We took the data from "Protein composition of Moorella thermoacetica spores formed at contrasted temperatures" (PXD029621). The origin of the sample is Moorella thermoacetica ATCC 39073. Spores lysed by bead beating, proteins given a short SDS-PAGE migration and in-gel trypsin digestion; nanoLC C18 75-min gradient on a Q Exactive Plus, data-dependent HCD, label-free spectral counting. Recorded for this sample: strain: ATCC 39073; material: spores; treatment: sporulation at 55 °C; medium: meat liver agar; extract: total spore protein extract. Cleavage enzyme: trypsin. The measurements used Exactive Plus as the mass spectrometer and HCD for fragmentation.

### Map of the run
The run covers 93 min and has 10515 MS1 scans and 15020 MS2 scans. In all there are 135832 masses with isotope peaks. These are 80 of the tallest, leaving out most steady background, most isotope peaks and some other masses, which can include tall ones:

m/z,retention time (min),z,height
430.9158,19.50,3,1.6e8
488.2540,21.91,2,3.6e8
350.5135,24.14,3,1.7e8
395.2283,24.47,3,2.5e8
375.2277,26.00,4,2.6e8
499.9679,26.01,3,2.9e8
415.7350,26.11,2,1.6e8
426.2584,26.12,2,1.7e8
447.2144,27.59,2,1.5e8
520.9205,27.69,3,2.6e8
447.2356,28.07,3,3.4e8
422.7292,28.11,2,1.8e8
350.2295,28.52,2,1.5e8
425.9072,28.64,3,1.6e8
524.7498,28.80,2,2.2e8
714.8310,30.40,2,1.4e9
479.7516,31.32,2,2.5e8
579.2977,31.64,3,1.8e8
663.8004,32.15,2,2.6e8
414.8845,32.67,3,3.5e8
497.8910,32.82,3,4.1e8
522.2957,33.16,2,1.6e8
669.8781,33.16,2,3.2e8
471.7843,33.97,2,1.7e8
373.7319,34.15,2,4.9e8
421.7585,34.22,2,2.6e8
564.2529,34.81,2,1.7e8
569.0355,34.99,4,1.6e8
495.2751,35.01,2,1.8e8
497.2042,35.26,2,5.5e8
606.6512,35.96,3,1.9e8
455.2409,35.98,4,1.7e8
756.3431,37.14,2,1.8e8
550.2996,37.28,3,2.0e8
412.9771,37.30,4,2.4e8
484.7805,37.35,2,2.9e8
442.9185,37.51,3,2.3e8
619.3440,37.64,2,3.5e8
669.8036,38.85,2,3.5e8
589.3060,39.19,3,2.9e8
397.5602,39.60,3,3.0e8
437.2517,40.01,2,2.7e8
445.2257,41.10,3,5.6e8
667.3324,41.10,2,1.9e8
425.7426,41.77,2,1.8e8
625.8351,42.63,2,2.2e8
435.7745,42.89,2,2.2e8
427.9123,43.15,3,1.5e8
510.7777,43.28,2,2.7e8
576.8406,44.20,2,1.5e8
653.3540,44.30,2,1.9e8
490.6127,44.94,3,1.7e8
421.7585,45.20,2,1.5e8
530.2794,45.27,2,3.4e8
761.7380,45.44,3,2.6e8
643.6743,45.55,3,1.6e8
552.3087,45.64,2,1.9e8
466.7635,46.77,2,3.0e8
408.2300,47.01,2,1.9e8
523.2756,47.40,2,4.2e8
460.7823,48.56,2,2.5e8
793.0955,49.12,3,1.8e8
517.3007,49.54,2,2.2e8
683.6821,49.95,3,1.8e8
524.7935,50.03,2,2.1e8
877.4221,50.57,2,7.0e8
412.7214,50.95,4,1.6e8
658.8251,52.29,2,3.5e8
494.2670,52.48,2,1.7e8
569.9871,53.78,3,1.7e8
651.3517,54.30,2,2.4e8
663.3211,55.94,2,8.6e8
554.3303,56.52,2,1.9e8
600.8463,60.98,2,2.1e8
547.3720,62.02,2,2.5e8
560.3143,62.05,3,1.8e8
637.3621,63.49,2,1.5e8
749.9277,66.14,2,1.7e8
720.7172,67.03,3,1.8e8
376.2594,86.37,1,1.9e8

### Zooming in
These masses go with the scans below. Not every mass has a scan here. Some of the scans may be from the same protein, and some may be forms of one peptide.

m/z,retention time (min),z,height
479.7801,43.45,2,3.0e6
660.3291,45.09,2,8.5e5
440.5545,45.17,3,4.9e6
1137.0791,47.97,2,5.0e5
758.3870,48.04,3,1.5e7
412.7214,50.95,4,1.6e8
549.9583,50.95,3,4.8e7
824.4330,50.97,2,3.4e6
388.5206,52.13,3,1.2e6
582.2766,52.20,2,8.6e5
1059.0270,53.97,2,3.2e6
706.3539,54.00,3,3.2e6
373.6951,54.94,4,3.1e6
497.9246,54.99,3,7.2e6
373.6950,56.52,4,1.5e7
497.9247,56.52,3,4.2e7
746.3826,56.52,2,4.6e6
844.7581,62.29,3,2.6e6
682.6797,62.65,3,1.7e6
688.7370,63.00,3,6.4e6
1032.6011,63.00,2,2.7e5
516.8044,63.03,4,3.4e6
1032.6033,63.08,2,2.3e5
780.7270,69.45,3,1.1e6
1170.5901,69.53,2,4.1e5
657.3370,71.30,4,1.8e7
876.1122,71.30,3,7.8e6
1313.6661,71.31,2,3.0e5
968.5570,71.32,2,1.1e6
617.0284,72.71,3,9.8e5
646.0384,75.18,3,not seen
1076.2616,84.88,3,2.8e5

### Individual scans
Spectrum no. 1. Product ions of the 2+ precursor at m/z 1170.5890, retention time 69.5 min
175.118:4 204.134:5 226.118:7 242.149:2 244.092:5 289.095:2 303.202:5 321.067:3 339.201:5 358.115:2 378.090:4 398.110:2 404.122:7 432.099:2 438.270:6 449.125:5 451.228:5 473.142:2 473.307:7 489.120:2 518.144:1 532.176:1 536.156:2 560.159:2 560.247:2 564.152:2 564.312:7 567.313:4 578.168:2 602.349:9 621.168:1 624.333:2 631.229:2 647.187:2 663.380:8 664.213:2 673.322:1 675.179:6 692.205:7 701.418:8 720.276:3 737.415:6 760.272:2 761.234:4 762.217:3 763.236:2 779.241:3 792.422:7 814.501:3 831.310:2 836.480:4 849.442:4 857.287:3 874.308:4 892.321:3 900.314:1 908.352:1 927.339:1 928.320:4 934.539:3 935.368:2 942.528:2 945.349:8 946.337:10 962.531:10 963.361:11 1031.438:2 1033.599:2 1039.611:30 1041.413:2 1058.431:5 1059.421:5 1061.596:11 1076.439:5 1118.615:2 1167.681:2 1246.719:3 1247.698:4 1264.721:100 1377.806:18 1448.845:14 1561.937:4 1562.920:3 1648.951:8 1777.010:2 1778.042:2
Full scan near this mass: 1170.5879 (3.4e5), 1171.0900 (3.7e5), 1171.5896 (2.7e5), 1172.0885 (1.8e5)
Peak identities: 204.134 (y2) | 226.118 (int. PQ) | 242.149 (int. QI) | 244.092 (b2) | 289.095 (int. C[Carbamidomethyl]GA) | 303.202 (y3) | 321.067 (int. C[Carbamidomethyl]C[Carbamidomethyl]) | 339.201 (int. IPQ) | 378.090 (int. C[Carbamidomethyl]C[Carbamidomethyl]G) | 404.122 (b3) | 438.270 (int. PQIV) | 449.125 (int. C[Carbamidomethyl]C[Carbamidomethyl]GA) | 451.228 (int. PQPQ) | 473.307 (y5) | 536.156 (a4) | 564.152 (b4) | 564.312 (int. PQPQI) | 567.313 (int. PQIVE) | 602.349 (y6) | 621.168 (b5) | 624.333 (int. PQIVEG) | 663.380 (int. PQPQIV) | 664.213 (a6) | 675.179 (b6-NH3) | 692.205 (b6) | 701.418 (y7) | 761.234 (b7-H2O) | 762.217 (b7-NH3) | 779.241 (b7) | 814.501 (y8) | 874.308 (b8-H2O) | 892.321 (b8) | 935.368 (a9) | 945.349 (b9-H2O) | 946.337 (b9-NH3) | 963.361 (b9) | 1039.611 (y10) | 1058.431 (b10-H2O) | 1059.421 (b10-NH3) | 1076.439 (b10) | 1246.719 (y12-H2O) | 1247.698 (y12-NH3) | 1264.721 (y12) | 1377.806 (y13) | 1448.845 (y14) | 1561.937 (y15) | 1648.951 (y16) | 1777.010 (y18)
Ranked matches:
- NEC[Carbamidomethyl]C[Carbamidomethyl]GASLAIPQPQIVEGLVGK - secure, 99%
From: Cysteine-rich domain-containing protein (Moth_1195, Q2RJ80)

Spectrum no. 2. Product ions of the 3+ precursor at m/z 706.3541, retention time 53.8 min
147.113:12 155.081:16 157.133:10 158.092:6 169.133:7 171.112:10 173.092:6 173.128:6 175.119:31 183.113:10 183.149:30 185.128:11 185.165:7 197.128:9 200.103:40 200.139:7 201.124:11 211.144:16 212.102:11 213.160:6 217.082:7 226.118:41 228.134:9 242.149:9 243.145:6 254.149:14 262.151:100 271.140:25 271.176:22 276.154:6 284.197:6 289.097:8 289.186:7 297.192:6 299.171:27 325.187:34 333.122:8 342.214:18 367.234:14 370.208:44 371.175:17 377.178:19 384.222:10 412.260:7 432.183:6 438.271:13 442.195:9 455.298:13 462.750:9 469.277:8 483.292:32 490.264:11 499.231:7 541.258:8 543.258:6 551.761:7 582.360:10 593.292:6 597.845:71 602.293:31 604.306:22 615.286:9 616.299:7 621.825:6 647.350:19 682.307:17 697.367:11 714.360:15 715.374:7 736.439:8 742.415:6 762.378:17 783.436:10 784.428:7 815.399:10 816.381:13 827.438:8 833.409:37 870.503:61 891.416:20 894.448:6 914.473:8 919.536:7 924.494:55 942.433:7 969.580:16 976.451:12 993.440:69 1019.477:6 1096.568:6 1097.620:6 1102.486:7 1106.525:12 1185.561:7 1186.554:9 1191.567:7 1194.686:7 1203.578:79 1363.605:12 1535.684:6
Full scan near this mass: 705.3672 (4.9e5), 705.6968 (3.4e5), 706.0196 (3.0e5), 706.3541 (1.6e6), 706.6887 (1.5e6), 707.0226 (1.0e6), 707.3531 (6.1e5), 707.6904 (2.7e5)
Peak identities: 155.081 (int. TA-H2O) | 157.133 (int. AI-CO) | 158.092 (y1-NH3) | 171.112 (int. AV) | 173.092 (int. TA) | 173.128 (int. VT-CO) | 175.119 (y1) | 183.113 (int. VT-H2O) | 183.149 (int. PL-CO) | 185.128 (int. AI) | 185.165 (int. IV-CO) | 200.103 (b3) | 200.139 (int. NL-CO) | 201.124 (int. VT) | 211.144 (int. PL) | 213.160 (int. IV) | 228.134 (int. NL) | 242.149 (int. AVA) | 262.151 (y2) | 271.176 (a4) | 284.197 (int. VAI) | 289.097 (int. C[Carbamidomethyl]Q) | 299.171 (b4) | 333.122 (int. TAC[Carbamidomethyl]) | 342.214 (a5) | 370.208 (b5) | 371.175 (int. C[Carbamidomethyl]PL) | 377.178 (y3) | 455.298 (a6) | 483.292 (b6) | 490.264 (y4) | 499.231 (int. PLC[Carbamidomethyl]Q) | 582.360 (b7) | 593.292 (y10-H2O++) | 602.293 (y10++) | 604.306 (y5) | 682.307 (y11++) | 736.439 (b9-H2O) | 815.399 (y7-H2O) | 816.381 (y7-NH3) | 833.409 (y7) | 914.473 (b10) | 993.440 (y8) | 1106.525 (y9) | 1185.561 (y10-H2O) | 1186.554 (y10-NH3) | 1203.578 (y10) | 1363.605 (y11) | 1535.684 (y13)
Ranked matches:
- AGAVAIVTAC[Carbamidomethyl]PLC[Carbamidomethyl]QTNLDSR - secure, 99%
From: Cysteine-rich domain-containing protein (Moth_1195, Q2RJ80)

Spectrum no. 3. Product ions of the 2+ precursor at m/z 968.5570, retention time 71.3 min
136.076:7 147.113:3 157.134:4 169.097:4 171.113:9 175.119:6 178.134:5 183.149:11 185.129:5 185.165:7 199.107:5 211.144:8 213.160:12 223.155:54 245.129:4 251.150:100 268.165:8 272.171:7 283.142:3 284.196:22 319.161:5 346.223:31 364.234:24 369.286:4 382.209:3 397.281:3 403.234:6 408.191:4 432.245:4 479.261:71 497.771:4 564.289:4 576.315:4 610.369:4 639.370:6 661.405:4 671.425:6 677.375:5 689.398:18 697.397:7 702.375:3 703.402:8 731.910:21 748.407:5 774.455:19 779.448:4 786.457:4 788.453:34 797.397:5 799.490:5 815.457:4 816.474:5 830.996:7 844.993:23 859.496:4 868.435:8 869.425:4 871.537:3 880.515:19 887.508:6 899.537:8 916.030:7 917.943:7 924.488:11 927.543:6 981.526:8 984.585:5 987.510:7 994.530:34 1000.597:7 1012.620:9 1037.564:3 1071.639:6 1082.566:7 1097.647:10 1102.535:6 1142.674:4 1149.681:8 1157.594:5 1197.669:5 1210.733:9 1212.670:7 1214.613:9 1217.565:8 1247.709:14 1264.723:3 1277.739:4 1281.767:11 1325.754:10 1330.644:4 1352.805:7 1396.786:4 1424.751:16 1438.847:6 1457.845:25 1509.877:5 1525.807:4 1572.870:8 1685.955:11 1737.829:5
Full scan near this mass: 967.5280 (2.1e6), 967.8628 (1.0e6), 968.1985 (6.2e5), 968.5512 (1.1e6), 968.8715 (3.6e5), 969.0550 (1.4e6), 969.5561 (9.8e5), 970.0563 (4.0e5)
Peak identities: 157.134 (int. LA-CO) | 171.113 (int. GL) | 183.149 (int. PL-CO) | 185.129 (int. LA) | 211.144 (int. PL) | 223.155 (a2) | 251.150 (b2) | 284.196 (int. GLL) | 346.223 (b3-H2O) | 364.234 (b3) | 479.261 (b4) | 576.315 (b5) | 639.370 (b11++) | 661.405 (a6) | 671.425 (int. PLPLLH) | 689.398 (b6) | 703.402 (b12++) | 731.910 (b13++) | 779.448 (b14-H2O++) | 786.457 (b7) | 788.453 (b14++) | 844.993 (b15++) | 871.537 (a8) | 880.515 (b16++) | 899.537 (b8) | 916.030 (b17++) | 924.488 (y9) | 1012.620 (b9) | 1037.564 (y10) | 1149.681 (b10) | 1247.709 (y12) | 1277.739 (b11) | 1457.845 (y14) | 1572.870 (y15) | 1685.955 (y16)
Ranked matches:
- HLIDPLPLLHQQGLLAAS - secure, 99%
From: Cysteine-rich domain-containing protein (Moth_1195, Q2RJ80)

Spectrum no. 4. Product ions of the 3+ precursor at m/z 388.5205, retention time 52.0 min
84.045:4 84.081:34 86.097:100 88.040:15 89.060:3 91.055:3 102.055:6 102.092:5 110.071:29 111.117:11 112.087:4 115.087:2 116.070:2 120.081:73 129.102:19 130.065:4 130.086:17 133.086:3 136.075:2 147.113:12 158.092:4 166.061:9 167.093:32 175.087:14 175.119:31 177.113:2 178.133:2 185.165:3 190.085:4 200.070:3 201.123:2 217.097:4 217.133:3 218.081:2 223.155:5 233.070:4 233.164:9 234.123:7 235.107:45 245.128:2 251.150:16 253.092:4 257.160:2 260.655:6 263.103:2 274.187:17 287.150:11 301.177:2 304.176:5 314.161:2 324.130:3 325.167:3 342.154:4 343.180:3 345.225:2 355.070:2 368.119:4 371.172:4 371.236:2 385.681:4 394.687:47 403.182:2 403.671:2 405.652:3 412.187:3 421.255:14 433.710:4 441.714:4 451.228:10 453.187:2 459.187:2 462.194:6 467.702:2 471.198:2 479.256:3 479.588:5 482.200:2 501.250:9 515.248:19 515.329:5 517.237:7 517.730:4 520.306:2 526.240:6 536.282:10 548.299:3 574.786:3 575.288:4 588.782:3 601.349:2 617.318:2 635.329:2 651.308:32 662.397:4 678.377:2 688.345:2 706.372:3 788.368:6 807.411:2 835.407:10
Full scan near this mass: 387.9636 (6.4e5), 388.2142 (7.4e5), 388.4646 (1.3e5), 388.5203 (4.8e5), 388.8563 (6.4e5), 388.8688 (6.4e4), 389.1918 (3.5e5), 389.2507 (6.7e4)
Peak identities: 86.097 (imm(L/I)) | 88.040 (a1) | 110.071 (imm(H)) | 112.087 (imm(R-NH3)) | 120.081 (imm(F)) | 158.092 (y1-NH3) | 175.119 (y1) | 223.155 (int. LH-CO) | 235.107 (a2) | 251.150 (int. LH) | 253.092 (int. HD) | 257.160 (y2-NH3) | 263.103 (b2) | 274.187 (y2) | 368.119 (int. HDD) | 385.681 (y6-H2O++) | 394.687 (y6++) | 421.255 (y3) | 451.228 (y7++) | 536.282 (y4) | 651.308 (y5) | 788.368 (y6)
Ranked matches:
- DFLHDDFVR - secure, 99%
From: a variant or close relative of Carbon monoxide dehydrogenase/acetyl-CoA synthase subunit alpha (P27988)

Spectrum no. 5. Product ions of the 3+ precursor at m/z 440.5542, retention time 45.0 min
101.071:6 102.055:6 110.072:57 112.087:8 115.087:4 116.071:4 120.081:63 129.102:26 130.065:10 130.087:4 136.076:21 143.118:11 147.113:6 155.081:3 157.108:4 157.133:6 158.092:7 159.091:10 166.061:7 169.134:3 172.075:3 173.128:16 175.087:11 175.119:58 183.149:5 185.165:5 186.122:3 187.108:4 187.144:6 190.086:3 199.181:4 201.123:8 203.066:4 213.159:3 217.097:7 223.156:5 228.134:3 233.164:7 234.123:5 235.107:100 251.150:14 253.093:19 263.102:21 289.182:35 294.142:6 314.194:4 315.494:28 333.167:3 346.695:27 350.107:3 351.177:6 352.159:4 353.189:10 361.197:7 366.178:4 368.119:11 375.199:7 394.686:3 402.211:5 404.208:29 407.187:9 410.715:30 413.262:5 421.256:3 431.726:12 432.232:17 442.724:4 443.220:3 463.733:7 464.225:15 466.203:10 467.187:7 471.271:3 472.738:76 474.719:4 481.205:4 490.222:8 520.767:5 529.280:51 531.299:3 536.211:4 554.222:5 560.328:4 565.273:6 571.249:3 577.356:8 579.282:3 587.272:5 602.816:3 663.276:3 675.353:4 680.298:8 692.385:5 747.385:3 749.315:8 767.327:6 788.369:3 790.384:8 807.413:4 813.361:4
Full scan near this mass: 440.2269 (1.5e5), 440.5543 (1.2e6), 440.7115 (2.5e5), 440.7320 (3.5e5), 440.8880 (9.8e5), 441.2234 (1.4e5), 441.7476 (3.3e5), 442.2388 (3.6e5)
Relative to scan 4, this peptide measures about 156.10 Da heavier. Recurring here: that scan's b2 and y1. Shifted by that mass, divided by the ion's charge: that scan's y3 to 577.356 (y4 here), y4 to 692.385 (y5 here), y5 to 807.413 (y6 here), y6++ to 472.738 (y7++ here), y7++ to 529.280 (y8++ here).
Peak identities: 110.072 (imm(H)) | 112.087 (imm(R-NH3)) | 120.081 (imm(F)) | 157.108 (y1-H2O) | 158.092 (y1-NH3) | 175.119 (y1) | 223.156 (int. LH-CO) | 235.107 (a2) | 251.150 (int. LH) | 253.093 (int. HD) | 263.102 (b2) | 289.182 (y4++) | 314.194 (y2-NH3) | 315.494 (y7+++) | 346.695 (y5++) | 353.189 (y8+++) | 366.178 (int. LHD) | 368.119 (int. HDD) | 402.211 (y9+++) | 404.208 (y6++) | 413.262 (y3-NH3) | 463.733 (y7-H2O++) | 464.225 (y7-NH3++) | 472.738 (y7++) | 481.205 (int. LHDD) | 520.767 (y8-NH3++) | 529.280 (y8++) | 560.328 (y4-NH3) | 577.356 (y4) | 602.816 (y9++) | 675.353 (y5-NH3) | 692.385 (y5) | 790.384 (y6-NH3) | 807.413 (y6)
Ranked matches:
- DFLHDDFVRR - secure, 99%
From: a variant or close relative of Carbon monoxide dehydrogenase/acetyl-CoA synthase subunit alpha (P27988)

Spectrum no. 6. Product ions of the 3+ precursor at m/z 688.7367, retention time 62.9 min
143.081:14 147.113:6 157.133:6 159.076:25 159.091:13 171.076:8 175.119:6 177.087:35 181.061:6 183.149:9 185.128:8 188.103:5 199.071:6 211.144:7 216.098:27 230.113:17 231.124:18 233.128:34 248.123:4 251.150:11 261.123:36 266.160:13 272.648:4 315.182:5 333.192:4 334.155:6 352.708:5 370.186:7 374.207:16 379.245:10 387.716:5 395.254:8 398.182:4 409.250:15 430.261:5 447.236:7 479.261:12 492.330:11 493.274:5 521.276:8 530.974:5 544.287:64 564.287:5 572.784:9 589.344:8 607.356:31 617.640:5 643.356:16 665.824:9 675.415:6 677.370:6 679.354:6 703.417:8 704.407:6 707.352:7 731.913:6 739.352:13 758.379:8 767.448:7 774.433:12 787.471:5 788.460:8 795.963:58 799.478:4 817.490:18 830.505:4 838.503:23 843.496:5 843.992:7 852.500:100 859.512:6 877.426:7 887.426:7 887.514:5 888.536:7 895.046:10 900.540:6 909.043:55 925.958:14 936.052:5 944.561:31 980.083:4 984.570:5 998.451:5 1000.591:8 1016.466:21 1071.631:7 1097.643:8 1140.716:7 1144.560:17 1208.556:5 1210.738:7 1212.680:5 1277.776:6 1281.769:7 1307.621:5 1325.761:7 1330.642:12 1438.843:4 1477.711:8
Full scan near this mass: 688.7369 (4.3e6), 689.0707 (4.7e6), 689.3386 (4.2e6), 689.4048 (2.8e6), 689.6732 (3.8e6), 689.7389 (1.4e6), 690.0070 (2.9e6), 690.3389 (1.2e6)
Against scan 3, this peptide measures about 128.09 Da heavier. Shifted by that mass: that scan's b2 to 379.245 (b3 here), b3 to 492.330 (b4 here), b4 to 607.356 (b5 here), b5 to 704.407 (b6 here), b6 to 817.490 (b7 here).
Peak identities: 143.081 (int. AA) | 157.133 (int. LA-CO) | 159.076 (y2-H2O) | 177.087 (y2) | 183.149 (int. PL-CO) | 185.128 (int. LA) | 211.144 (int. PL) | 230.113 (y3-H2O) | 248.123 (y3) | 251.150 (int. HL) | 266.160 (b2) | 352.708 (b6++) | 379.245 (b3) | 409.250 (b7++) | 479.261 (int. HLID) | 492.330 (b4) | 589.344 (b5-H2O) | 607.356 (b5) | 703.417 (b12++) | 704.407 (b6) | 767.448 (b13++) | 795.963 (b14++) | 799.478 (b7-H2O) | 817.490 (b7) | 843.992 (b15-NH3++) | 852.500 (b15++) | 909.043 (b16++) | 936.052 (b17-NH3++) | 944.561 (b17++) | 980.083 (b18++) | 1140.716 (b10) | 1277.776 (b11)
Ranked matches:
- KHLIDPLPLLHQQGLLAAS - secure, 99%
From: Cysteine-rich domain-containing protein (Moth_1195, Q2RJ80)
Another precursor seems to contribute: TNPYIFWKEEDVPGGWK, 3+, precursor 689.34. Ions: 147.113 (y1) | 216.098 (b2) | 333.192 (y2) | 447.236 (y4) | 544.287 (y5) | 643.356 (y6) | 758.379 (y7) | 887.426 (y8) | 1016.466 (y9) | 1144.560 (y10) | 1330.642 (y11) | 1477.711 (y12)

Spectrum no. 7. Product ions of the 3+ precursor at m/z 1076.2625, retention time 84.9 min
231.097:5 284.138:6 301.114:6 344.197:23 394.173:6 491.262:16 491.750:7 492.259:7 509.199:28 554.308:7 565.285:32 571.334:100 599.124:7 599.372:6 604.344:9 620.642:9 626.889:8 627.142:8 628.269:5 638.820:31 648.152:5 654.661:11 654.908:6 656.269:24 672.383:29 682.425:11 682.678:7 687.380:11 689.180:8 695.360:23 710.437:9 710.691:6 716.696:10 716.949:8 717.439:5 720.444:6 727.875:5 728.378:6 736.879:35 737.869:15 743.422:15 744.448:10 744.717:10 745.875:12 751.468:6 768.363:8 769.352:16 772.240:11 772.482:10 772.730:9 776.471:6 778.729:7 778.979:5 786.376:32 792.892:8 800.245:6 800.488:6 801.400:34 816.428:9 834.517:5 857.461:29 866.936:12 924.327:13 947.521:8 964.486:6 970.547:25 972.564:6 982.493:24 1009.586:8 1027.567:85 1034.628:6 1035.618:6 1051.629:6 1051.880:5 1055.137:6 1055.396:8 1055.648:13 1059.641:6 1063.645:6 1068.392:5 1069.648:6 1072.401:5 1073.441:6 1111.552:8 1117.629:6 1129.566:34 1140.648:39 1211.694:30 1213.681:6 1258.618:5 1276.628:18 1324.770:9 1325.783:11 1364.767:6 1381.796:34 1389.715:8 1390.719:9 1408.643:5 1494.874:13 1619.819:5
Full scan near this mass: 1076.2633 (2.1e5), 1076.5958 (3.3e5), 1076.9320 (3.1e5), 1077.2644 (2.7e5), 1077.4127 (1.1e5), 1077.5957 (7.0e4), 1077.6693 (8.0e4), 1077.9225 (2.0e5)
Peak identities: 231.097 (int. TE) | 284.138 (int. PW) | 301.114 (int. AGGD) | 344.197 (int. PVF) | 394.173 (b5-NH3) | 491.262 (int. PVFF) | 509.199 (b6-NH3) | 554.308 (y4-NH3) | 571.334 (y4) | 604.344 (int. PVFFI) | 656.269 (b7-NH3) | 672.383 (y5) | 743.422 (y6) | 768.363 (b8-H2O) | 769.352 (b8-NH3) | 786.376 (b8) | 857.461 (y7) | 964.486 (b10-H2O) | 970.547 (y8) | 982.493 (b10) | 1027.567 (y9) | 1111.552 (b11-H2O) | 1129.566 (b11) | 1140.648 (y10) | 1211.694 (y11) | 1258.618 (b12-H2O) | 1276.628 (b12) | 1324.770 (y12) | 1325.783 (y12 isotope) | 1364.767 (y13-NH3) | 1381.796 (y13) | 1389.715 (b13) | 1390.719 (b13 isotope) | 1494.874 (y14) | 1619.819 (b15)
Ranked matches:
- QPAGGDFLPVFFITEIIGLALGLNATPWLR - secure, 99%
From: Cysteine-rich domain-containing protein (Moth_1195, Q2RJ80)

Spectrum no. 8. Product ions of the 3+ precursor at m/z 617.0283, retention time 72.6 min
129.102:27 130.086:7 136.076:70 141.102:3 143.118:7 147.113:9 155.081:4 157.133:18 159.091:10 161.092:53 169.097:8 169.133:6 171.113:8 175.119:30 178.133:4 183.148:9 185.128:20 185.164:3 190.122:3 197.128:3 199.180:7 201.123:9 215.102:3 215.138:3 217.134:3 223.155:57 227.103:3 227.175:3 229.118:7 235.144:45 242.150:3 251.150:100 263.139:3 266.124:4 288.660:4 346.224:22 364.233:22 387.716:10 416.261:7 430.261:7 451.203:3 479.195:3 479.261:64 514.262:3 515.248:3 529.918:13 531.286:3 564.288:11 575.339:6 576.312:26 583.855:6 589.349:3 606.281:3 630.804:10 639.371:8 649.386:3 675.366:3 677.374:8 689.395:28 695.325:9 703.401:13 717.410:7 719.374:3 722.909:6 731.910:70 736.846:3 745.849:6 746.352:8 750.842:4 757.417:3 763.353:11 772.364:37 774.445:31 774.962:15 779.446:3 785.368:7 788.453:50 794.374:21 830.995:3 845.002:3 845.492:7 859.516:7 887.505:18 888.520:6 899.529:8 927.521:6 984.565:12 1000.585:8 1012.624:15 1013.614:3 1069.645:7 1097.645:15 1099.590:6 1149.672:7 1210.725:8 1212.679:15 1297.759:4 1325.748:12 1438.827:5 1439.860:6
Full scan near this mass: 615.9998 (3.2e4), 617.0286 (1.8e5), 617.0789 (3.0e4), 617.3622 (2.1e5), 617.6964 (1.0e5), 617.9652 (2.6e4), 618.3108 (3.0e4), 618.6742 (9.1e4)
Compared with scan 3, this peptide measures about 87.04 Da lighter. The peaks in common include scan 3's b8, b9, b10, b11++, b12++, b13++, b14++ and b15++.
Peak identities: 143.118 (int. GL-CO) | 157.133 (int. LA-CO) | 161.092 (y2) | 171.113 (int. GL) | 185.128 (int. LA) | 199.180 (int. LI-CO) | 201.123 (int. ID-CO) | 223.155 (a2) | 227.175 (int. LI) | 229.118 (int. ID) | 251.150 (b2) | 266.124 (int. HQ) | 288.660 (b5++) | 346.224 (b3-H2O) | 364.233 (b3) | 451.203 (int. HQQG) | 479.261 (b4) | 575.339 (b10++) | 576.312 (b5) | 589.349 (int. PLLHQ) | 639.371 (b11++) | 689.395 (b6) | 703.401 (b12++) | 722.909 (b13-H2O++) | 731.910 (b13++) | 779.446 (b14-H2O++) | 788.453 (b14++) | 845.002 (b15++) | 899.529 (b8) | 1012.624 (b9) | 1149.672 (b10)
Ranked matches:
- HLIDPLPLLHQQGLLAA - secure, 99%
From: Cysteine-rich domain-containing protein (Moth_1195, Q2RJ80)

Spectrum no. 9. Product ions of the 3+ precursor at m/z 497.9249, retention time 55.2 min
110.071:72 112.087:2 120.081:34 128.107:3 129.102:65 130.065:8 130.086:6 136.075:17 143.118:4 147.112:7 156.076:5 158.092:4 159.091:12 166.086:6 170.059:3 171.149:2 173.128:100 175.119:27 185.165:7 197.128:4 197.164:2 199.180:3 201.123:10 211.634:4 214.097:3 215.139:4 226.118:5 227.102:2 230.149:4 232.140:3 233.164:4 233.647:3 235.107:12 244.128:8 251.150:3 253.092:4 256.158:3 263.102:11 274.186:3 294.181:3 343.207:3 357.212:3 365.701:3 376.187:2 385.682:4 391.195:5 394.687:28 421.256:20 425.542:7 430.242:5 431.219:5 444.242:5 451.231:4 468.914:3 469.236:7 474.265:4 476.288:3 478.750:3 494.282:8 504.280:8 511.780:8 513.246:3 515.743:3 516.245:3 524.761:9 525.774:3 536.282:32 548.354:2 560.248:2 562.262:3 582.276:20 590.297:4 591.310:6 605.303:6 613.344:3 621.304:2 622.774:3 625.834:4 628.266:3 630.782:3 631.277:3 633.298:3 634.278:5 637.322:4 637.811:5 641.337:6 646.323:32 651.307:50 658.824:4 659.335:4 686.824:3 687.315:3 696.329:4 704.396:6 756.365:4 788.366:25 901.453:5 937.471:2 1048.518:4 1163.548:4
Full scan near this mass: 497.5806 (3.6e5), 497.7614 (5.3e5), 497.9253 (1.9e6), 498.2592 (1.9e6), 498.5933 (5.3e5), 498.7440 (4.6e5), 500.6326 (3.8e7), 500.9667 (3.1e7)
Relative to scan 4, the neutral mass is about 328.21 Da heavier. Shared peaks include that scan's y1, y2, y3, y4, y5, y6, y6++ and y7++. Moved by the same mass: that scan's b2 to 591.310 (b5 here).
Peak identities: 110.071 (imm(H)) | 112.087 (imm(R-NH3)) | 120.081 (imm(F)) | 158.092 (y1-NH3) | 173.128 (a2) | 175.119 (y1) | 201.123 (b2) | 235.107 (int. DF-CO) | 244.128 (int. KD) | 251.150 (int. LH) | 253.092 (int. HD) | 263.102 (int. DF) | 274.186 (y2) | 357.212 (int. LKD) | 376.187 (int. DFL) | 385.682 (y6-H2O++) | 391.195 (int. KDF) | 394.687 (y6++) | 421.256 (y3) | 431.219 (y10+++) | 444.242 (b4) | 451.231 (y7++) | 468.914 (y11+++) | 504.280 (int. LKDF) | 513.246 (int. DFLH) | 516.245 (y8-NH3++) | 524.761 (y8++) | 536.282 (y4) | 582.276 (y9++) | 591.310 (b5) | 633.298 (y5-H2O) | 634.278 (y5-NH3) | 637.322 (y10-H2O++) | 637.811 (y10-NH3++) | 646.323 (y10++) | 651.307 (y5) | 704.396 (b6) | 788.366 (y6) | 901.453 (y7) | 1048.518 (y8) | 1163.548 (y9)
Ranked matches:
- SLKDFLHDDFVR - secure, 99%
From: a variant or close relative of Carbon monoxide dehydrogenase/acetyl-CoA synthase subunit alpha (P27988)

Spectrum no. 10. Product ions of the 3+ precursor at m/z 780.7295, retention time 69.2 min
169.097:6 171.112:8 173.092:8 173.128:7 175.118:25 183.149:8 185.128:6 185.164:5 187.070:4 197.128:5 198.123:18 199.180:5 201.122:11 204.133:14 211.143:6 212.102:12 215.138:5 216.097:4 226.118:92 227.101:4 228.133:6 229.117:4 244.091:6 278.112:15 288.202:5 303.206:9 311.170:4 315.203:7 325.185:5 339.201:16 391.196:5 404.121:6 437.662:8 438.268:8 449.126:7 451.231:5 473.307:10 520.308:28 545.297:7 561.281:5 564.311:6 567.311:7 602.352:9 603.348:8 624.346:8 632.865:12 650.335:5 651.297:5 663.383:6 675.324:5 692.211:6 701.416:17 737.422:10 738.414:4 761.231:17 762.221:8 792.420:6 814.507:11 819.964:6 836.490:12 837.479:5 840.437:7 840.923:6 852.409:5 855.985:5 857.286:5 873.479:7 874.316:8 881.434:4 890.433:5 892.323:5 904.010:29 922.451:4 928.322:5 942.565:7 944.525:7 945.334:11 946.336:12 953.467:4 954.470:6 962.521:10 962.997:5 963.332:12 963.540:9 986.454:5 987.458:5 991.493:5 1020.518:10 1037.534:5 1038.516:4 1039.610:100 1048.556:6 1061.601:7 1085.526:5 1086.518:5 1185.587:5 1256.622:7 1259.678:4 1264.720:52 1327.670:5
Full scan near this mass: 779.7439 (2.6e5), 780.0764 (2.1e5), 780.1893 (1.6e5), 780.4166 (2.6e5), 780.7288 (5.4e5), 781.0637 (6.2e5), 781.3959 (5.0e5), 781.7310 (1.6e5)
Same neutral mass as scan 1, in a different charge state and at about the same time. The peaks in common include scan 1's b8, y2, y5, y6, y7, y8, y10 and y12.
Peak identities: 204.133 (y2) | 216.097 (a2) | 244.091 (b2) | 339.201 (int. IPQ) | 404.121 (b3) | 438.268 (int. PQIV) | 449.126 (int. C[Carbamidomethyl]C[Carbamidomethyl]GA) | 451.231 (int. PQPQ) | 473.307 (y5) | 520.308 (y10++) | 564.311 (int. PQPQI) | 567.311 (int. PQIVE) | 602.352 (y6) | 624.346 (y12-NH3++) | 632.865 (y12++) | 663.383 (int. PQPQIV) | 692.211 (b6) | 701.416 (y7) | 761.231 (b7-H2O) | 762.221 (b7-NH3) | 814.507 (y8) | 874.316 (b8-H2O) | 892.323 (b8) | 942.565 (y9) | 946.336 (b9-NH3) | 1039.610 (y10) | 1264.720 (y12)
Ranked matches:
- NEC[Carbamidomethyl]C[Carbamidomethyl]GASLAIPQPQIVEGLVGK - secure, 99%
From: Cysteine-rich domain-containing protein (Moth_1195, Q2RJ80)

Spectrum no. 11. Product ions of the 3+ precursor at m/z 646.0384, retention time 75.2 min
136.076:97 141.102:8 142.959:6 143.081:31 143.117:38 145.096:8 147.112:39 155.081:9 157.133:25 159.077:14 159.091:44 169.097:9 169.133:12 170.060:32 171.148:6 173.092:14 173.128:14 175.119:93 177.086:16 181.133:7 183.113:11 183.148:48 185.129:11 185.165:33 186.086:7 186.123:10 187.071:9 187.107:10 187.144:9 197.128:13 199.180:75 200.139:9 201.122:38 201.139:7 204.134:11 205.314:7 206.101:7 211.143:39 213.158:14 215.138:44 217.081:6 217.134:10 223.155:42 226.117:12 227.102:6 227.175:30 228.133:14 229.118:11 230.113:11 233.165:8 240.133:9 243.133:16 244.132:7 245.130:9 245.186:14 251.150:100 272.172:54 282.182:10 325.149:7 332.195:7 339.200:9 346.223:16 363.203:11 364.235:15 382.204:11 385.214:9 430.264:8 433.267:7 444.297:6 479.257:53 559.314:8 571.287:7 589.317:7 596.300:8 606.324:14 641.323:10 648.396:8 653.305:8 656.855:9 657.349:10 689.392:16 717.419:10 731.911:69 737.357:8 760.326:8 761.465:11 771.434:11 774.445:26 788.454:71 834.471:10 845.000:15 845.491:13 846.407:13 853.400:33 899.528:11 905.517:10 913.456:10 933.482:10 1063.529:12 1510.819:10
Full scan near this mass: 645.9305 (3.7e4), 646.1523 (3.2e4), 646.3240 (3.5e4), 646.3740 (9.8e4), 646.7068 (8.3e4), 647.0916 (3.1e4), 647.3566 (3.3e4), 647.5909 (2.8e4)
Same neutral mass as scan 3, in a different charge state, but 4 min later. Recurring here: scan 3's b2, b3, b4, b6, b8, b13++, b14++ and b15++.
Peak identities: 159.077 (y2-H2O) | 177.086 (y2) | 223.155 (a2) | 230.113 (y3-H2O) | 240.133 (b4++) | 251.150 (b2) | 346.223 (b3-H2O) | 364.235 (b3) | 479.257 (b4) | 689.392 (b6) | 731.911 (b13++) | 788.454 (b14++) | 834.471 (y16-H2O++) | 845.000 (b15++) | 899.528 (b8)
Ranked matches:
- HLIDPLPLLHQQGLLAAS - secure, 99%
From: Cysteine-rich domain-containing protein (Moth_1195, Q2RJ80)

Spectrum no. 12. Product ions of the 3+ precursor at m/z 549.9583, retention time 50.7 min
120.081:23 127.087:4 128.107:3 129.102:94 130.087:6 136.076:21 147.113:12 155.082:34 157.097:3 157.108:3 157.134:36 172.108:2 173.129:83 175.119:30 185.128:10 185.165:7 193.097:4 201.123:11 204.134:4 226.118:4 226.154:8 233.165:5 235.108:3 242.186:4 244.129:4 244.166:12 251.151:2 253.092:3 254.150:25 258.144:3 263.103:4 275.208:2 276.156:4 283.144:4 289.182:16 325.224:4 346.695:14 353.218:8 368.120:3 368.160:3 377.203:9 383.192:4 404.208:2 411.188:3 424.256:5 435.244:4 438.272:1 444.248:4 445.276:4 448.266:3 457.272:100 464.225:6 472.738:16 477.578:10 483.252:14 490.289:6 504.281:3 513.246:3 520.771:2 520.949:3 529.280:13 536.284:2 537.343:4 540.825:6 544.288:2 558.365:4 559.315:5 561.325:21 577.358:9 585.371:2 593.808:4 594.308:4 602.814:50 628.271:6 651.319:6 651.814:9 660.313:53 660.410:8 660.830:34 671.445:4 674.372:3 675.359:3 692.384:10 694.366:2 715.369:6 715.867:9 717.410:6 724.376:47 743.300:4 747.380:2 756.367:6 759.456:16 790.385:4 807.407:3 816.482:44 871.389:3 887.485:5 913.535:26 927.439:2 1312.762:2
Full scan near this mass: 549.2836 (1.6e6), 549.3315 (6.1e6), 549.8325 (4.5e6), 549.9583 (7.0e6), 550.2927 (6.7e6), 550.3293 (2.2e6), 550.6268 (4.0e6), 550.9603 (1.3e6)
Compared with scan 9, the neutral mass is about 156.10 Da heavier. Recurring here: scan 9's b2, b4 and y1. Moved by the same mass, divided by the ion's charge: scan 9's y3 to 577.358 (y4 here), y4 to 692.384 (y5 here), y5 to 807.407 (y6 here), y6++ to 472.738 (y7++ here), y7++ to 529.280 (y8++ here).
Peak identities: 120.081 (imm(F)) | 157.108 (y1-H2O) | 173.129 (a2) | 175.119 (y1) | 201.123 (b2) | 289.182 (y4++) | 346.695 (y5++) | 368.120 (int. HDD) | 404.208 (y6++) | 444.248 (b4) | 464.225 (y7-NH3++) | 472.738 (y7++) | 483.252 (y11+++) | 504.281 (int. LKDF) | 513.246 (int. DFLH) | 520.771 (y8-NH3++) | 520.949 (y12+++) | 529.280 (y8++) | 544.288 (prec-NH3+++) | 577.358 (y4) | 593.808 (y9-H2O++) | 594.308 (y9-H2O++ isotope) | 602.814 (y9++) | 651.319 (y10-H2O++) | 651.814 (y10-NH3++) | 674.372 (y5-H2O) | 675.359 (y5-NH3) | 692.384 (y5) | 715.369 (y11-H2O++) | 715.867 (y11-NH3++) | 724.376 (y11++) | 790.385 (y6-NH3) | 807.407 (y6) | 927.439 (y7-NH3)
Ranked matches:
- SLKDFLHDDFVRR - secure, 99%
From: a variant or close relative of Carbon monoxide dehydrogenase/acetyl-CoA synthase subunit alpha (P27988)
Another precursor seems to contribute: ALPGVVALTEK, 2+, precursor 549.33. Ions: 147.113 (y1) | 185.128 (b2) | 276.156 (y2) | 377.203 (y3) | 438.272 (b5) | 490.289 (y4) | 537.343 (b6) | 561.325 (y5) | 759.456 (y7) | 816.482 (y8) | 913.535 (y9)

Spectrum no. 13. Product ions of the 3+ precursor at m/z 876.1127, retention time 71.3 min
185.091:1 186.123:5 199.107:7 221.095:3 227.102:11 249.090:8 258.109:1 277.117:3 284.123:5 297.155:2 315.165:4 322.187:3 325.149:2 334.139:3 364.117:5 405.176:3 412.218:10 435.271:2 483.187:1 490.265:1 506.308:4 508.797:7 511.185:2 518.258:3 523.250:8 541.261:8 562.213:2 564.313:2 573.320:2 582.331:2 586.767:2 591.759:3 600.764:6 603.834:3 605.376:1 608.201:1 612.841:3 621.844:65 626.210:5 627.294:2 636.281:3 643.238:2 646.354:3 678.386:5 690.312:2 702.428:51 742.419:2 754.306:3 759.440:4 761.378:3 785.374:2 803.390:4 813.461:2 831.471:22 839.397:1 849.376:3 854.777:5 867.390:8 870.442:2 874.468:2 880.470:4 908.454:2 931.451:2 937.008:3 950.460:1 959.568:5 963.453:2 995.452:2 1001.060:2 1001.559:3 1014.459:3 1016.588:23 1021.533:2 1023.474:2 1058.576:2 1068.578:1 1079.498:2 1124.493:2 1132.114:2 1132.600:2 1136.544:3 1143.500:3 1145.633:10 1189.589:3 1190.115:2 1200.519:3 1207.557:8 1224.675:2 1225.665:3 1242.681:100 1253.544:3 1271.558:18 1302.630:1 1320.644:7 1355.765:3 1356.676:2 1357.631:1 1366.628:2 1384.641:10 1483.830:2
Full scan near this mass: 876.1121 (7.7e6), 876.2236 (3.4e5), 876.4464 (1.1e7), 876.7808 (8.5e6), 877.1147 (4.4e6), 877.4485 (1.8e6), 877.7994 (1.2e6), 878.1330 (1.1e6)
Peak identities: 185.091 (b2-CH4SO) | 186.123 (int. GK) | 199.107 (int. PE-CO) | 221.095 (a2) | 227.102 (int. PE) | 249.090 (b2) | 258.109 (int. EGA) | 277.117 (int. FE) | 284.123 (int. PEG) | 297.155 (int. EGK-H2O) | 315.165 (int. EGK) | 322.187 (y2) | 334.139 (int. FEG) | 364.117 (b3) | 405.176 (int. FEGA) | 412.218 (int. PEGK) | 435.271 (y3) | 483.187 (a4) | 506.308 (y4) | 508.797 (y9++) | 511.185 (b4) | 541.261 (int. PEGKE) | 562.213 (b5-CH4SO) | 564.313 (y10-H2O++) | 573.320 (y10++) | 591.759 (b10-H2O++) | 600.764 (b10++) | 605.376 (y5) | 608.201 (b5-H2O) | 612.841 (y11-H2O++) | 621.844 (y11++) | 626.210 (b5) | 636.281 (b11++) | 678.386 (y12++) | 690.312 (b6-CH4SO) | 702.428 (y6) | 742.419 (y14++) | 754.306 (b6) | 803.390 (b7-CH4SO) | 813.461 (y7-H2O) | 831.471 (y7) | 839.397 (a7) | 849.376 (b7-H2O) | 854.777 (prec-CH4SO+++) | 867.390 (b7) | 870.442 (prec-NH3+++) | 880.470 (y16++) | 937.008 (y17++) | 950.460 (b8-CH4SO) | 959.568 (y8) | 1001.060 (y18++) | 1001.559 (y18++ isotope) | 1014.459 (b8) | 1016.588 (y9) | 1058.576 (y19++) | 1079.498 (b9-CH4SO) | 1132.114 (y20++) | 1143.500 (b9) | 1145.633 (y10) | 1200.519 (b10) | 1207.557 (b11-CH4SO) | 1224.675 (y11-H2O) | 1225.665 (y11-NH3) | 1242.681 (y11) | 1253.544 (b11-H2O) | 1271.558 (b11) | 1320.644 (b12-CH4SO) | 1355.765 (y12) | 1366.628 (b12-H2O) | 1384.641 (b12) | 1483.830 (y14)
Ranked matches:
- M[Oxidation]TDFDKIFEGAIPEGKEPVALFR - secure, 99%
From: Carbon monoxide dehydrogenase/acetyl-CoA synthase subunit alpha (P27988)

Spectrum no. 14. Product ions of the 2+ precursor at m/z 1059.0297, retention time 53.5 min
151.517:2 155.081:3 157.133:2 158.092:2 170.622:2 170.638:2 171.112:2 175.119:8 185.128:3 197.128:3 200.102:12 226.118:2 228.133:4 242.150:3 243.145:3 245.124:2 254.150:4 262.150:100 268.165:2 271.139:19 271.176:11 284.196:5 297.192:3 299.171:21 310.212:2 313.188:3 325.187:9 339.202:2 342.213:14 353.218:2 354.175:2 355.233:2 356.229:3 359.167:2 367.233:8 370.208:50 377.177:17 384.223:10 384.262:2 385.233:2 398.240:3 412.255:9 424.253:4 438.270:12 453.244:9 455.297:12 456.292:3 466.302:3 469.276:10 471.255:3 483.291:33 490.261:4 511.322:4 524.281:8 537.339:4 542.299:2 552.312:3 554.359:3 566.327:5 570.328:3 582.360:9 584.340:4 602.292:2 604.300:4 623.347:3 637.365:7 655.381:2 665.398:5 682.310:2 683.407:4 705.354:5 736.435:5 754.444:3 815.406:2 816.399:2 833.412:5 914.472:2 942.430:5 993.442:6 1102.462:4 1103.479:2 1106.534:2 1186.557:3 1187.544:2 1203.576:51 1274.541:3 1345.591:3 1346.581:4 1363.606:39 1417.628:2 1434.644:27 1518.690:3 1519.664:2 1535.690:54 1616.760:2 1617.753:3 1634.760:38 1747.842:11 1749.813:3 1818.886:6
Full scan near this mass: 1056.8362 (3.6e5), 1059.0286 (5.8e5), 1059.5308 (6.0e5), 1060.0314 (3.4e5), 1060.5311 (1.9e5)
Same neutral mass as scan 2, at another charge and at about the same time. Recurring here: scan 2's y5, y7, y8, y10, y10++, y11, y11++ and y13.
Peak identities: 157.133 (int. AI-CO) | 158.092 (y1-NH3) | 171.112 (int. AV) | 175.119 (y1) | 185.128 (int. AI) | 200.102 (b3) | 228.133 (int. NL) | 242.150 (int. AVA) | 245.124 (y2-NH3) | 262.150 (y2) | 271.176 (a4) | 284.196 (int. VAI) | 299.171 (b4) | 342.213 (a5) | 355.233 (int. AVAI) | 359.167 (y3-H2O) | 370.208 (b5) | 377.177 (y3) | 455.297 (a6) | 483.291 (b6) | 490.261 (y4) | 582.360 (b7) | 602.292 (y10++) | 604.300 (y5) | 665.398 (b8-H2O) | 682.310 (y11++) | 683.407 (b8) | 705.354 (y6) | 736.435 (b9-H2O) | 754.444 (b9) | 815.406 (y7-H2O) | 833.412 (y7) | 914.472 (b10) | 993.442 (y8) | 1186.557 (y10-NH3) | 1203.576 (y10) | 1345.591 (y11-H2O) | 1346.581 (y11-NH3) | 1363.606 (y11) | 1417.628 (y12-NH3) | 1434.644 (y12) | 1535.690 (y13) | 1616.760 (y14-H2O) | 1617.753 (y14-H2O isotope) | 1634.760 (y14) | 1747.842 (y15) | 1818.886 (y16)
Ranked matches:
- AGAVAIVTAC[Carbamidomethyl]PLC[Carbamidomethyl]QTNLDSR - secure, 99%
From: Cysteine-rich domain-containing protein (Moth_1195, Q2RJ80)

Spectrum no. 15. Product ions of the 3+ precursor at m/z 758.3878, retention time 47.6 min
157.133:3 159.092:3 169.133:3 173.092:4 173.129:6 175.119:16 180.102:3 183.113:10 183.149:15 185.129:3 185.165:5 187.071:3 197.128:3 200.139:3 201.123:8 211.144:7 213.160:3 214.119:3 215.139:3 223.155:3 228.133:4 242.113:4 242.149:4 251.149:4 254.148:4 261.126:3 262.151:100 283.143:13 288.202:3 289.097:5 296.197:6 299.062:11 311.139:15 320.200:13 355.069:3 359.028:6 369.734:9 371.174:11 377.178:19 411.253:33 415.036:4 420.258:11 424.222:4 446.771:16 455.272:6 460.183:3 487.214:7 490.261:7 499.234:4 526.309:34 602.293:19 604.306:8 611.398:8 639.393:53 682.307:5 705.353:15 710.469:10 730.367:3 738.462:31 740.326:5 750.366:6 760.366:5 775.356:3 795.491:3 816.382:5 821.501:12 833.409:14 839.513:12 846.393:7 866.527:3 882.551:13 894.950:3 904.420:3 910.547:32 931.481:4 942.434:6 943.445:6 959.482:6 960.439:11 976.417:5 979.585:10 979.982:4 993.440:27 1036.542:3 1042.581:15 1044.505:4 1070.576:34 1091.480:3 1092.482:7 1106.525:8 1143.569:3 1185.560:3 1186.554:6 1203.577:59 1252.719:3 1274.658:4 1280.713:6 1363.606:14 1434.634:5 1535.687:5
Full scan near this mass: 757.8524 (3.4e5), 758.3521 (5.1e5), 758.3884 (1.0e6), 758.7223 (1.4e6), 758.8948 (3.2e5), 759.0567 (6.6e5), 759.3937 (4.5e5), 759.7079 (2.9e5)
Against scan 14, this peptide measures about 156.10 Da heavier. Recurring here: scan 14's y7, y8, y10, y10++, y11, y11++, y12 and y13. Moved by the same mass: scan 14's b4 to 455.272 (b5 here), b5 to 526.309 (b6 here), b6 to 639.393 (b7 here), b7 to 738.462 (b8 here), b8 to 839.513 (b9 here).
Peak identities: 157.133 (int. AI-CO) | 173.092 (int. TA) | 173.129 (int. VT-CO) | 175.119 (y1) | 183.113 (int. VT-H2O) | 183.149 (int. PL-CO) | 185.129 (int. AI) | 185.165 (int. IV-CO) | 200.139 (int. NL-CO) | 201.123 (int. VT) | 211.144 (int. PL) | 213.160 (int. IV) | 228.133 (int. NL) | 242.149 (int. AVA) | 262.151 (y2) | 289.097 (int. C[Carbamidomethyl]Q) | 320.200 (b7++) | 369.734 (b8++) | 371.174 (int. C[Carbamidomethyl]PL) | 377.178 (y3) | 411.253 (b9-H2O++) | 420.258 (b9++) | 446.771 (b10-H2O++) | 455.272 (b5) | 490.261 (y4) | 499.234 (int. PLC[Carbamidomethyl]Q) | 526.309 (b6) | 602.293 (y10++) | 604.306 (y5) | 611.398 (a7) | 639.393 (b7) | 682.307 (y11++) | 705.353 (y6) | 710.469 (a8) | 738.462 (b8) | 816.382 (y7-NH3) | 821.501 (b9-H2O) | 833.409 (y7) | 839.513 (b9) | 882.551 (a10) | 910.547 (b10) | 959.482 (y17++) | 976.417 (y8-NH3) | 993.440 (y8) | 1042.581 (a11) | 1070.576 (b11) | 1106.525 (y9) | 1185.560 (y10-H2O) | 1186.554 (y10-NH3) | 1203.577 (y10) | 1252.719 (a13) | 1280.713 (b13) | 1363.606 (y11) | 1434.634 (y12) | 1535.687 (y13)
Ranked matches:
- RAGAVAIVTAC[Carbamidomethyl]PLC[Carbamidomethyl]QTNLDSR - secure, 99%
From: Cysteine-rich domain-containing protein (Moth_1195, Q2RJ80)

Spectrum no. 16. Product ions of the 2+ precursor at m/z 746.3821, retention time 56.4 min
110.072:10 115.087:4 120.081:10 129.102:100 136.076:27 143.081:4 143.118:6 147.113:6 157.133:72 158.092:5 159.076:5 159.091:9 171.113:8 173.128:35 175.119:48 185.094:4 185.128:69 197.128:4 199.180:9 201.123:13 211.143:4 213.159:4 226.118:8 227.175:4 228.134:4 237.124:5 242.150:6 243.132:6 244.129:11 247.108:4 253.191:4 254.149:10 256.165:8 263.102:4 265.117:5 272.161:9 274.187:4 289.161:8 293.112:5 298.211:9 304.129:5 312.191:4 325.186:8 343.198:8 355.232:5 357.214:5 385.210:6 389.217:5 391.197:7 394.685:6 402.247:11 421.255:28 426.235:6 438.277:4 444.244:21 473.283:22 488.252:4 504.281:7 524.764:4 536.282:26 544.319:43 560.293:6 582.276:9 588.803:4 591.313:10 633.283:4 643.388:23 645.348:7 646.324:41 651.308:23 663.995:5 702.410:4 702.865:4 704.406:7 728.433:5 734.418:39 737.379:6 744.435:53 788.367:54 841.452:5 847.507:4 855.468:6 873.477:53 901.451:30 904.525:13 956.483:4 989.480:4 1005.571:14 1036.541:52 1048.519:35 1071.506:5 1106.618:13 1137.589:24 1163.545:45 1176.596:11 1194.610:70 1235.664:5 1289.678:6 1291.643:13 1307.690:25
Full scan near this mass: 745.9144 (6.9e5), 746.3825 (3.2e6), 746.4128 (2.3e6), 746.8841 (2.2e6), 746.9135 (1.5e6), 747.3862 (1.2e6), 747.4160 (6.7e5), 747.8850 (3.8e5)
Same neutral mass as scan 9, at another charge. Shared peaks include that scan's y6, y6++, y7, y8, y8++, y9, y9++ and y10++.
Peak identities: 110.072 (imm(H)) | 120.081 (imm(F)) | 158.092 (y1-NH3) | 173.128 (a2) | 175.119 (y1) | 201.123 (b2) | 274.187 (y2) | 312.191 (b3-NH3) | 357.214 (int. LKD) | 391.197 (int. KDF) | 394.685 (y6++) | 421.255 (y3) | 426.235 (b4-H2O) | 444.244 (b4) | 504.281 (int. LKDF) | 524.764 (y8++) | 536.282 (y4) | 582.276 (y9++) | 591.313 (b5) | 646.324 (y10++) | 651.308 (y5) | 702.865 (y11++) | 737.379 (prec-H2O++) | 788.367 (y6) | 841.452 (b7) | 901.451 (y7) | 956.483 (b8) | 1048.519 (y8) | 1071.506 (b9) | 1163.545 (y9) | 1291.643 (y10)
Ranked matches:
- SLKDFLHDDFVR - secure, 99%
From: a variant or close relative of Carbon monoxide dehydrogenase/acetyl-CoA synthase subunit alpha (P27988)
Another precursor seems to contribute: AILGTYETVAALNR, 2+, precursor 746.41. Ions: 185.128 (b2) | 289.161 (y2) | 298.211 (b3) | 355.232 (b4) | 402.247 (y3) | 473.283 (y4) | 544.319 (y5) | 643.388 (y6) | 744.435 (y7) | 873.477 (y8) | 1036.541 (y9) | 1137.589 (y10) | 1194.610 (y11) | 1307.690 (y12)

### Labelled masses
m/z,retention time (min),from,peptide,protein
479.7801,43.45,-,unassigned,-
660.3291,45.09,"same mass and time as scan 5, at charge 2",DFLHDDFVRR,a variant or close relative of Carbon monoxide dehydrogenase/acetyl-CoA synthase subunit alpha (P27988)
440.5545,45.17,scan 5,DFLHDDFVRR,a variant or close relative of Carbon monoxide dehydrogenase/acetyl-CoA synthase subunit alpha (P27988)
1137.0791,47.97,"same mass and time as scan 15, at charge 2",RAGAVAIVTAC[Carbamidomethyl]PLC[Carbamidomethyl]QTNLDSR,Cysteine-rich domain-containing protein (Q2RJ80)
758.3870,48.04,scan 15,RAGAVAIVTAC[Carbamidomethyl]PLC[Carbamidomethyl]QTNLDSR,Cysteine-rich domain-containing protein (Q2RJ80)
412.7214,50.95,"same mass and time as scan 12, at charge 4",SLKDFLHDDFVRR,a variant or close relative of Carbon monoxide dehydrogenase/acetyl-CoA synthase subunit alpha (P27988)
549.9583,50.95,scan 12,SLKDFLHDDFVRR,a variant or close relative of Carbon monoxide dehydrogenase/acetyl-CoA synthase subunit alpha (P27988)
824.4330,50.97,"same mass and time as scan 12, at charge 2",SLKDFLHDDFVRR,a variant or close relative of Carbon monoxide dehydrogenase/acetyl-CoA synthase subunit alpha (P27988)
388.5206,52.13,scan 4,DFLHDDFVR,a variant or close relative of Carbon monoxide dehydrogenase/acetyl-CoA synthase subunit alpha (P27988)
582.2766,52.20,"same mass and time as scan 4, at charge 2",DFLHDDFVR,a variant or close relative of Carbon monoxide dehydrogenase/acetyl-CoA synthase subunit alpha (P27988)
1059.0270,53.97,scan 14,AGAVAIVTAC[Carbamidomethyl]PLC[Carbamidomethyl]QTNLDSR,Cysteine-rich domain-containing protein (Q2RJ80)
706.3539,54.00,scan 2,AGAVAIVTAC[Carbamidomethyl]PLC[Carbamidomethyl]QTNLDSR,Cysteine-rich domain-containing protein (Q2RJ80)
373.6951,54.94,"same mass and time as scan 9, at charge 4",SLKDFLHDDFVR,a variant or close relative of Carbon monoxide dehydrogenase/acetyl-CoA synthase subunit alpha (P27988)
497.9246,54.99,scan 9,SLKDFLHDDFVR,a variant or close relative of Carbon monoxide dehydrogenase/acetyl-CoA synthase subunit alpha (P27988)
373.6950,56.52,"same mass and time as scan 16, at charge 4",SLKDFLHDDFVR,a variant or close relative of Carbon monoxide dehydrogenase/acetyl-CoA synthase subunit alpha (P27988)
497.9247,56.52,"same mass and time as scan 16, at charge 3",SLKDFLHDDFVR,a variant or close relative of Carbon monoxide dehydrogenase/acetyl-CoA synthase subunit alpha (P27988)
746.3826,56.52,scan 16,SLKDFLHDDFVR,a variant or close relative of Carbon monoxide dehydrogenase/acetyl-CoA synthase subunit alpha (P27988)
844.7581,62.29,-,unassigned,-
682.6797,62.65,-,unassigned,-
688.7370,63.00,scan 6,KHLIDPLPLLHQQGLLAAS,Cysteine-rich domain-containing protein (Q2RJ80)
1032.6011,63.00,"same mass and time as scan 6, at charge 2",KHLIDPLPLLHQQGLLAAS,Cysteine-rich domain-containing protein (Q2RJ80)
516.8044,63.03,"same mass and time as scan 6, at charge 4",KHLIDPLPLLHQQGLLAAS,Cysteine-rich domain-containing protein (Q2RJ80)
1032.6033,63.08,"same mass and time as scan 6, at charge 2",KHLIDPLPLLHQQGLLAAS,Cysteine-rich domain-containing protein (Q2RJ80)
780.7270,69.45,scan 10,NEC[Carbamidomethyl]C[Carbamidomethyl]GASLAIPQPQIVEGLVGK,Cysteine-rich domain-containing protein (Q2RJ80)
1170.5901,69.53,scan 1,NEC[Carbamidomethyl]C[Carbamidomethyl]GASLAIPQPQIVEGLVGK,Cysteine-rich domain-containing protein (Q2RJ80)
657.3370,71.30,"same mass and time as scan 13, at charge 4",M[Oxidation]TDFDKIFEGAIPEGKEPVALFR,Carbon monoxide dehydrogenase/acetyl-CoA synthase subunit alpha (P27988)
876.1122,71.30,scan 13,M[Oxidation]TDFDKIFEGAIPEGKEPVALFR,Carbon monoxide dehydrogenase/acetyl-CoA synthase subunit alpha (P27988)
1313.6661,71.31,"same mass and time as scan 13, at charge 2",M[Oxidation]TDFDKIFEGAIPEGKEPVALFR,Carbon monoxide dehydrogenase/acetyl-CoA synthase subunit alpha (P27988)
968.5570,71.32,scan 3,HLIDPLPLLHQQGLLAAS,Cysteine-rich domain-containing protein (Q2RJ80)
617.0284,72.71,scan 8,HLIDPLPLLHQQGLLAA,Cysteine-rich domain-containing protein (Q2RJ80)
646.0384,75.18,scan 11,HLIDPLPLLHQQGLLAAS,Cysteine-rich domain-containing protein (Q2RJ80)
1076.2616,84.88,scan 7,QPAGGDFLPVFFITEIIGLALGLNATPWLR,Cysteine-rich domain-containing protein (Q2RJ80)

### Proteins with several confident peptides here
- Scans 1, 2, 3, 6, 7, 8, 10, 11, 14 and 15: 7 peptides of Cysteine-rich domain-containing protein (Moth_1195, Q2RJ80). These scans cover residues 193-214 and 221-290 of its 290 residues.
- Scans 4, 5, 9, 12, 13 and 16: 5 peptides of Carbon monoxide dehydrogenase/acetyl-CoA synthase subunit alpha (P27988) or of its close relatives.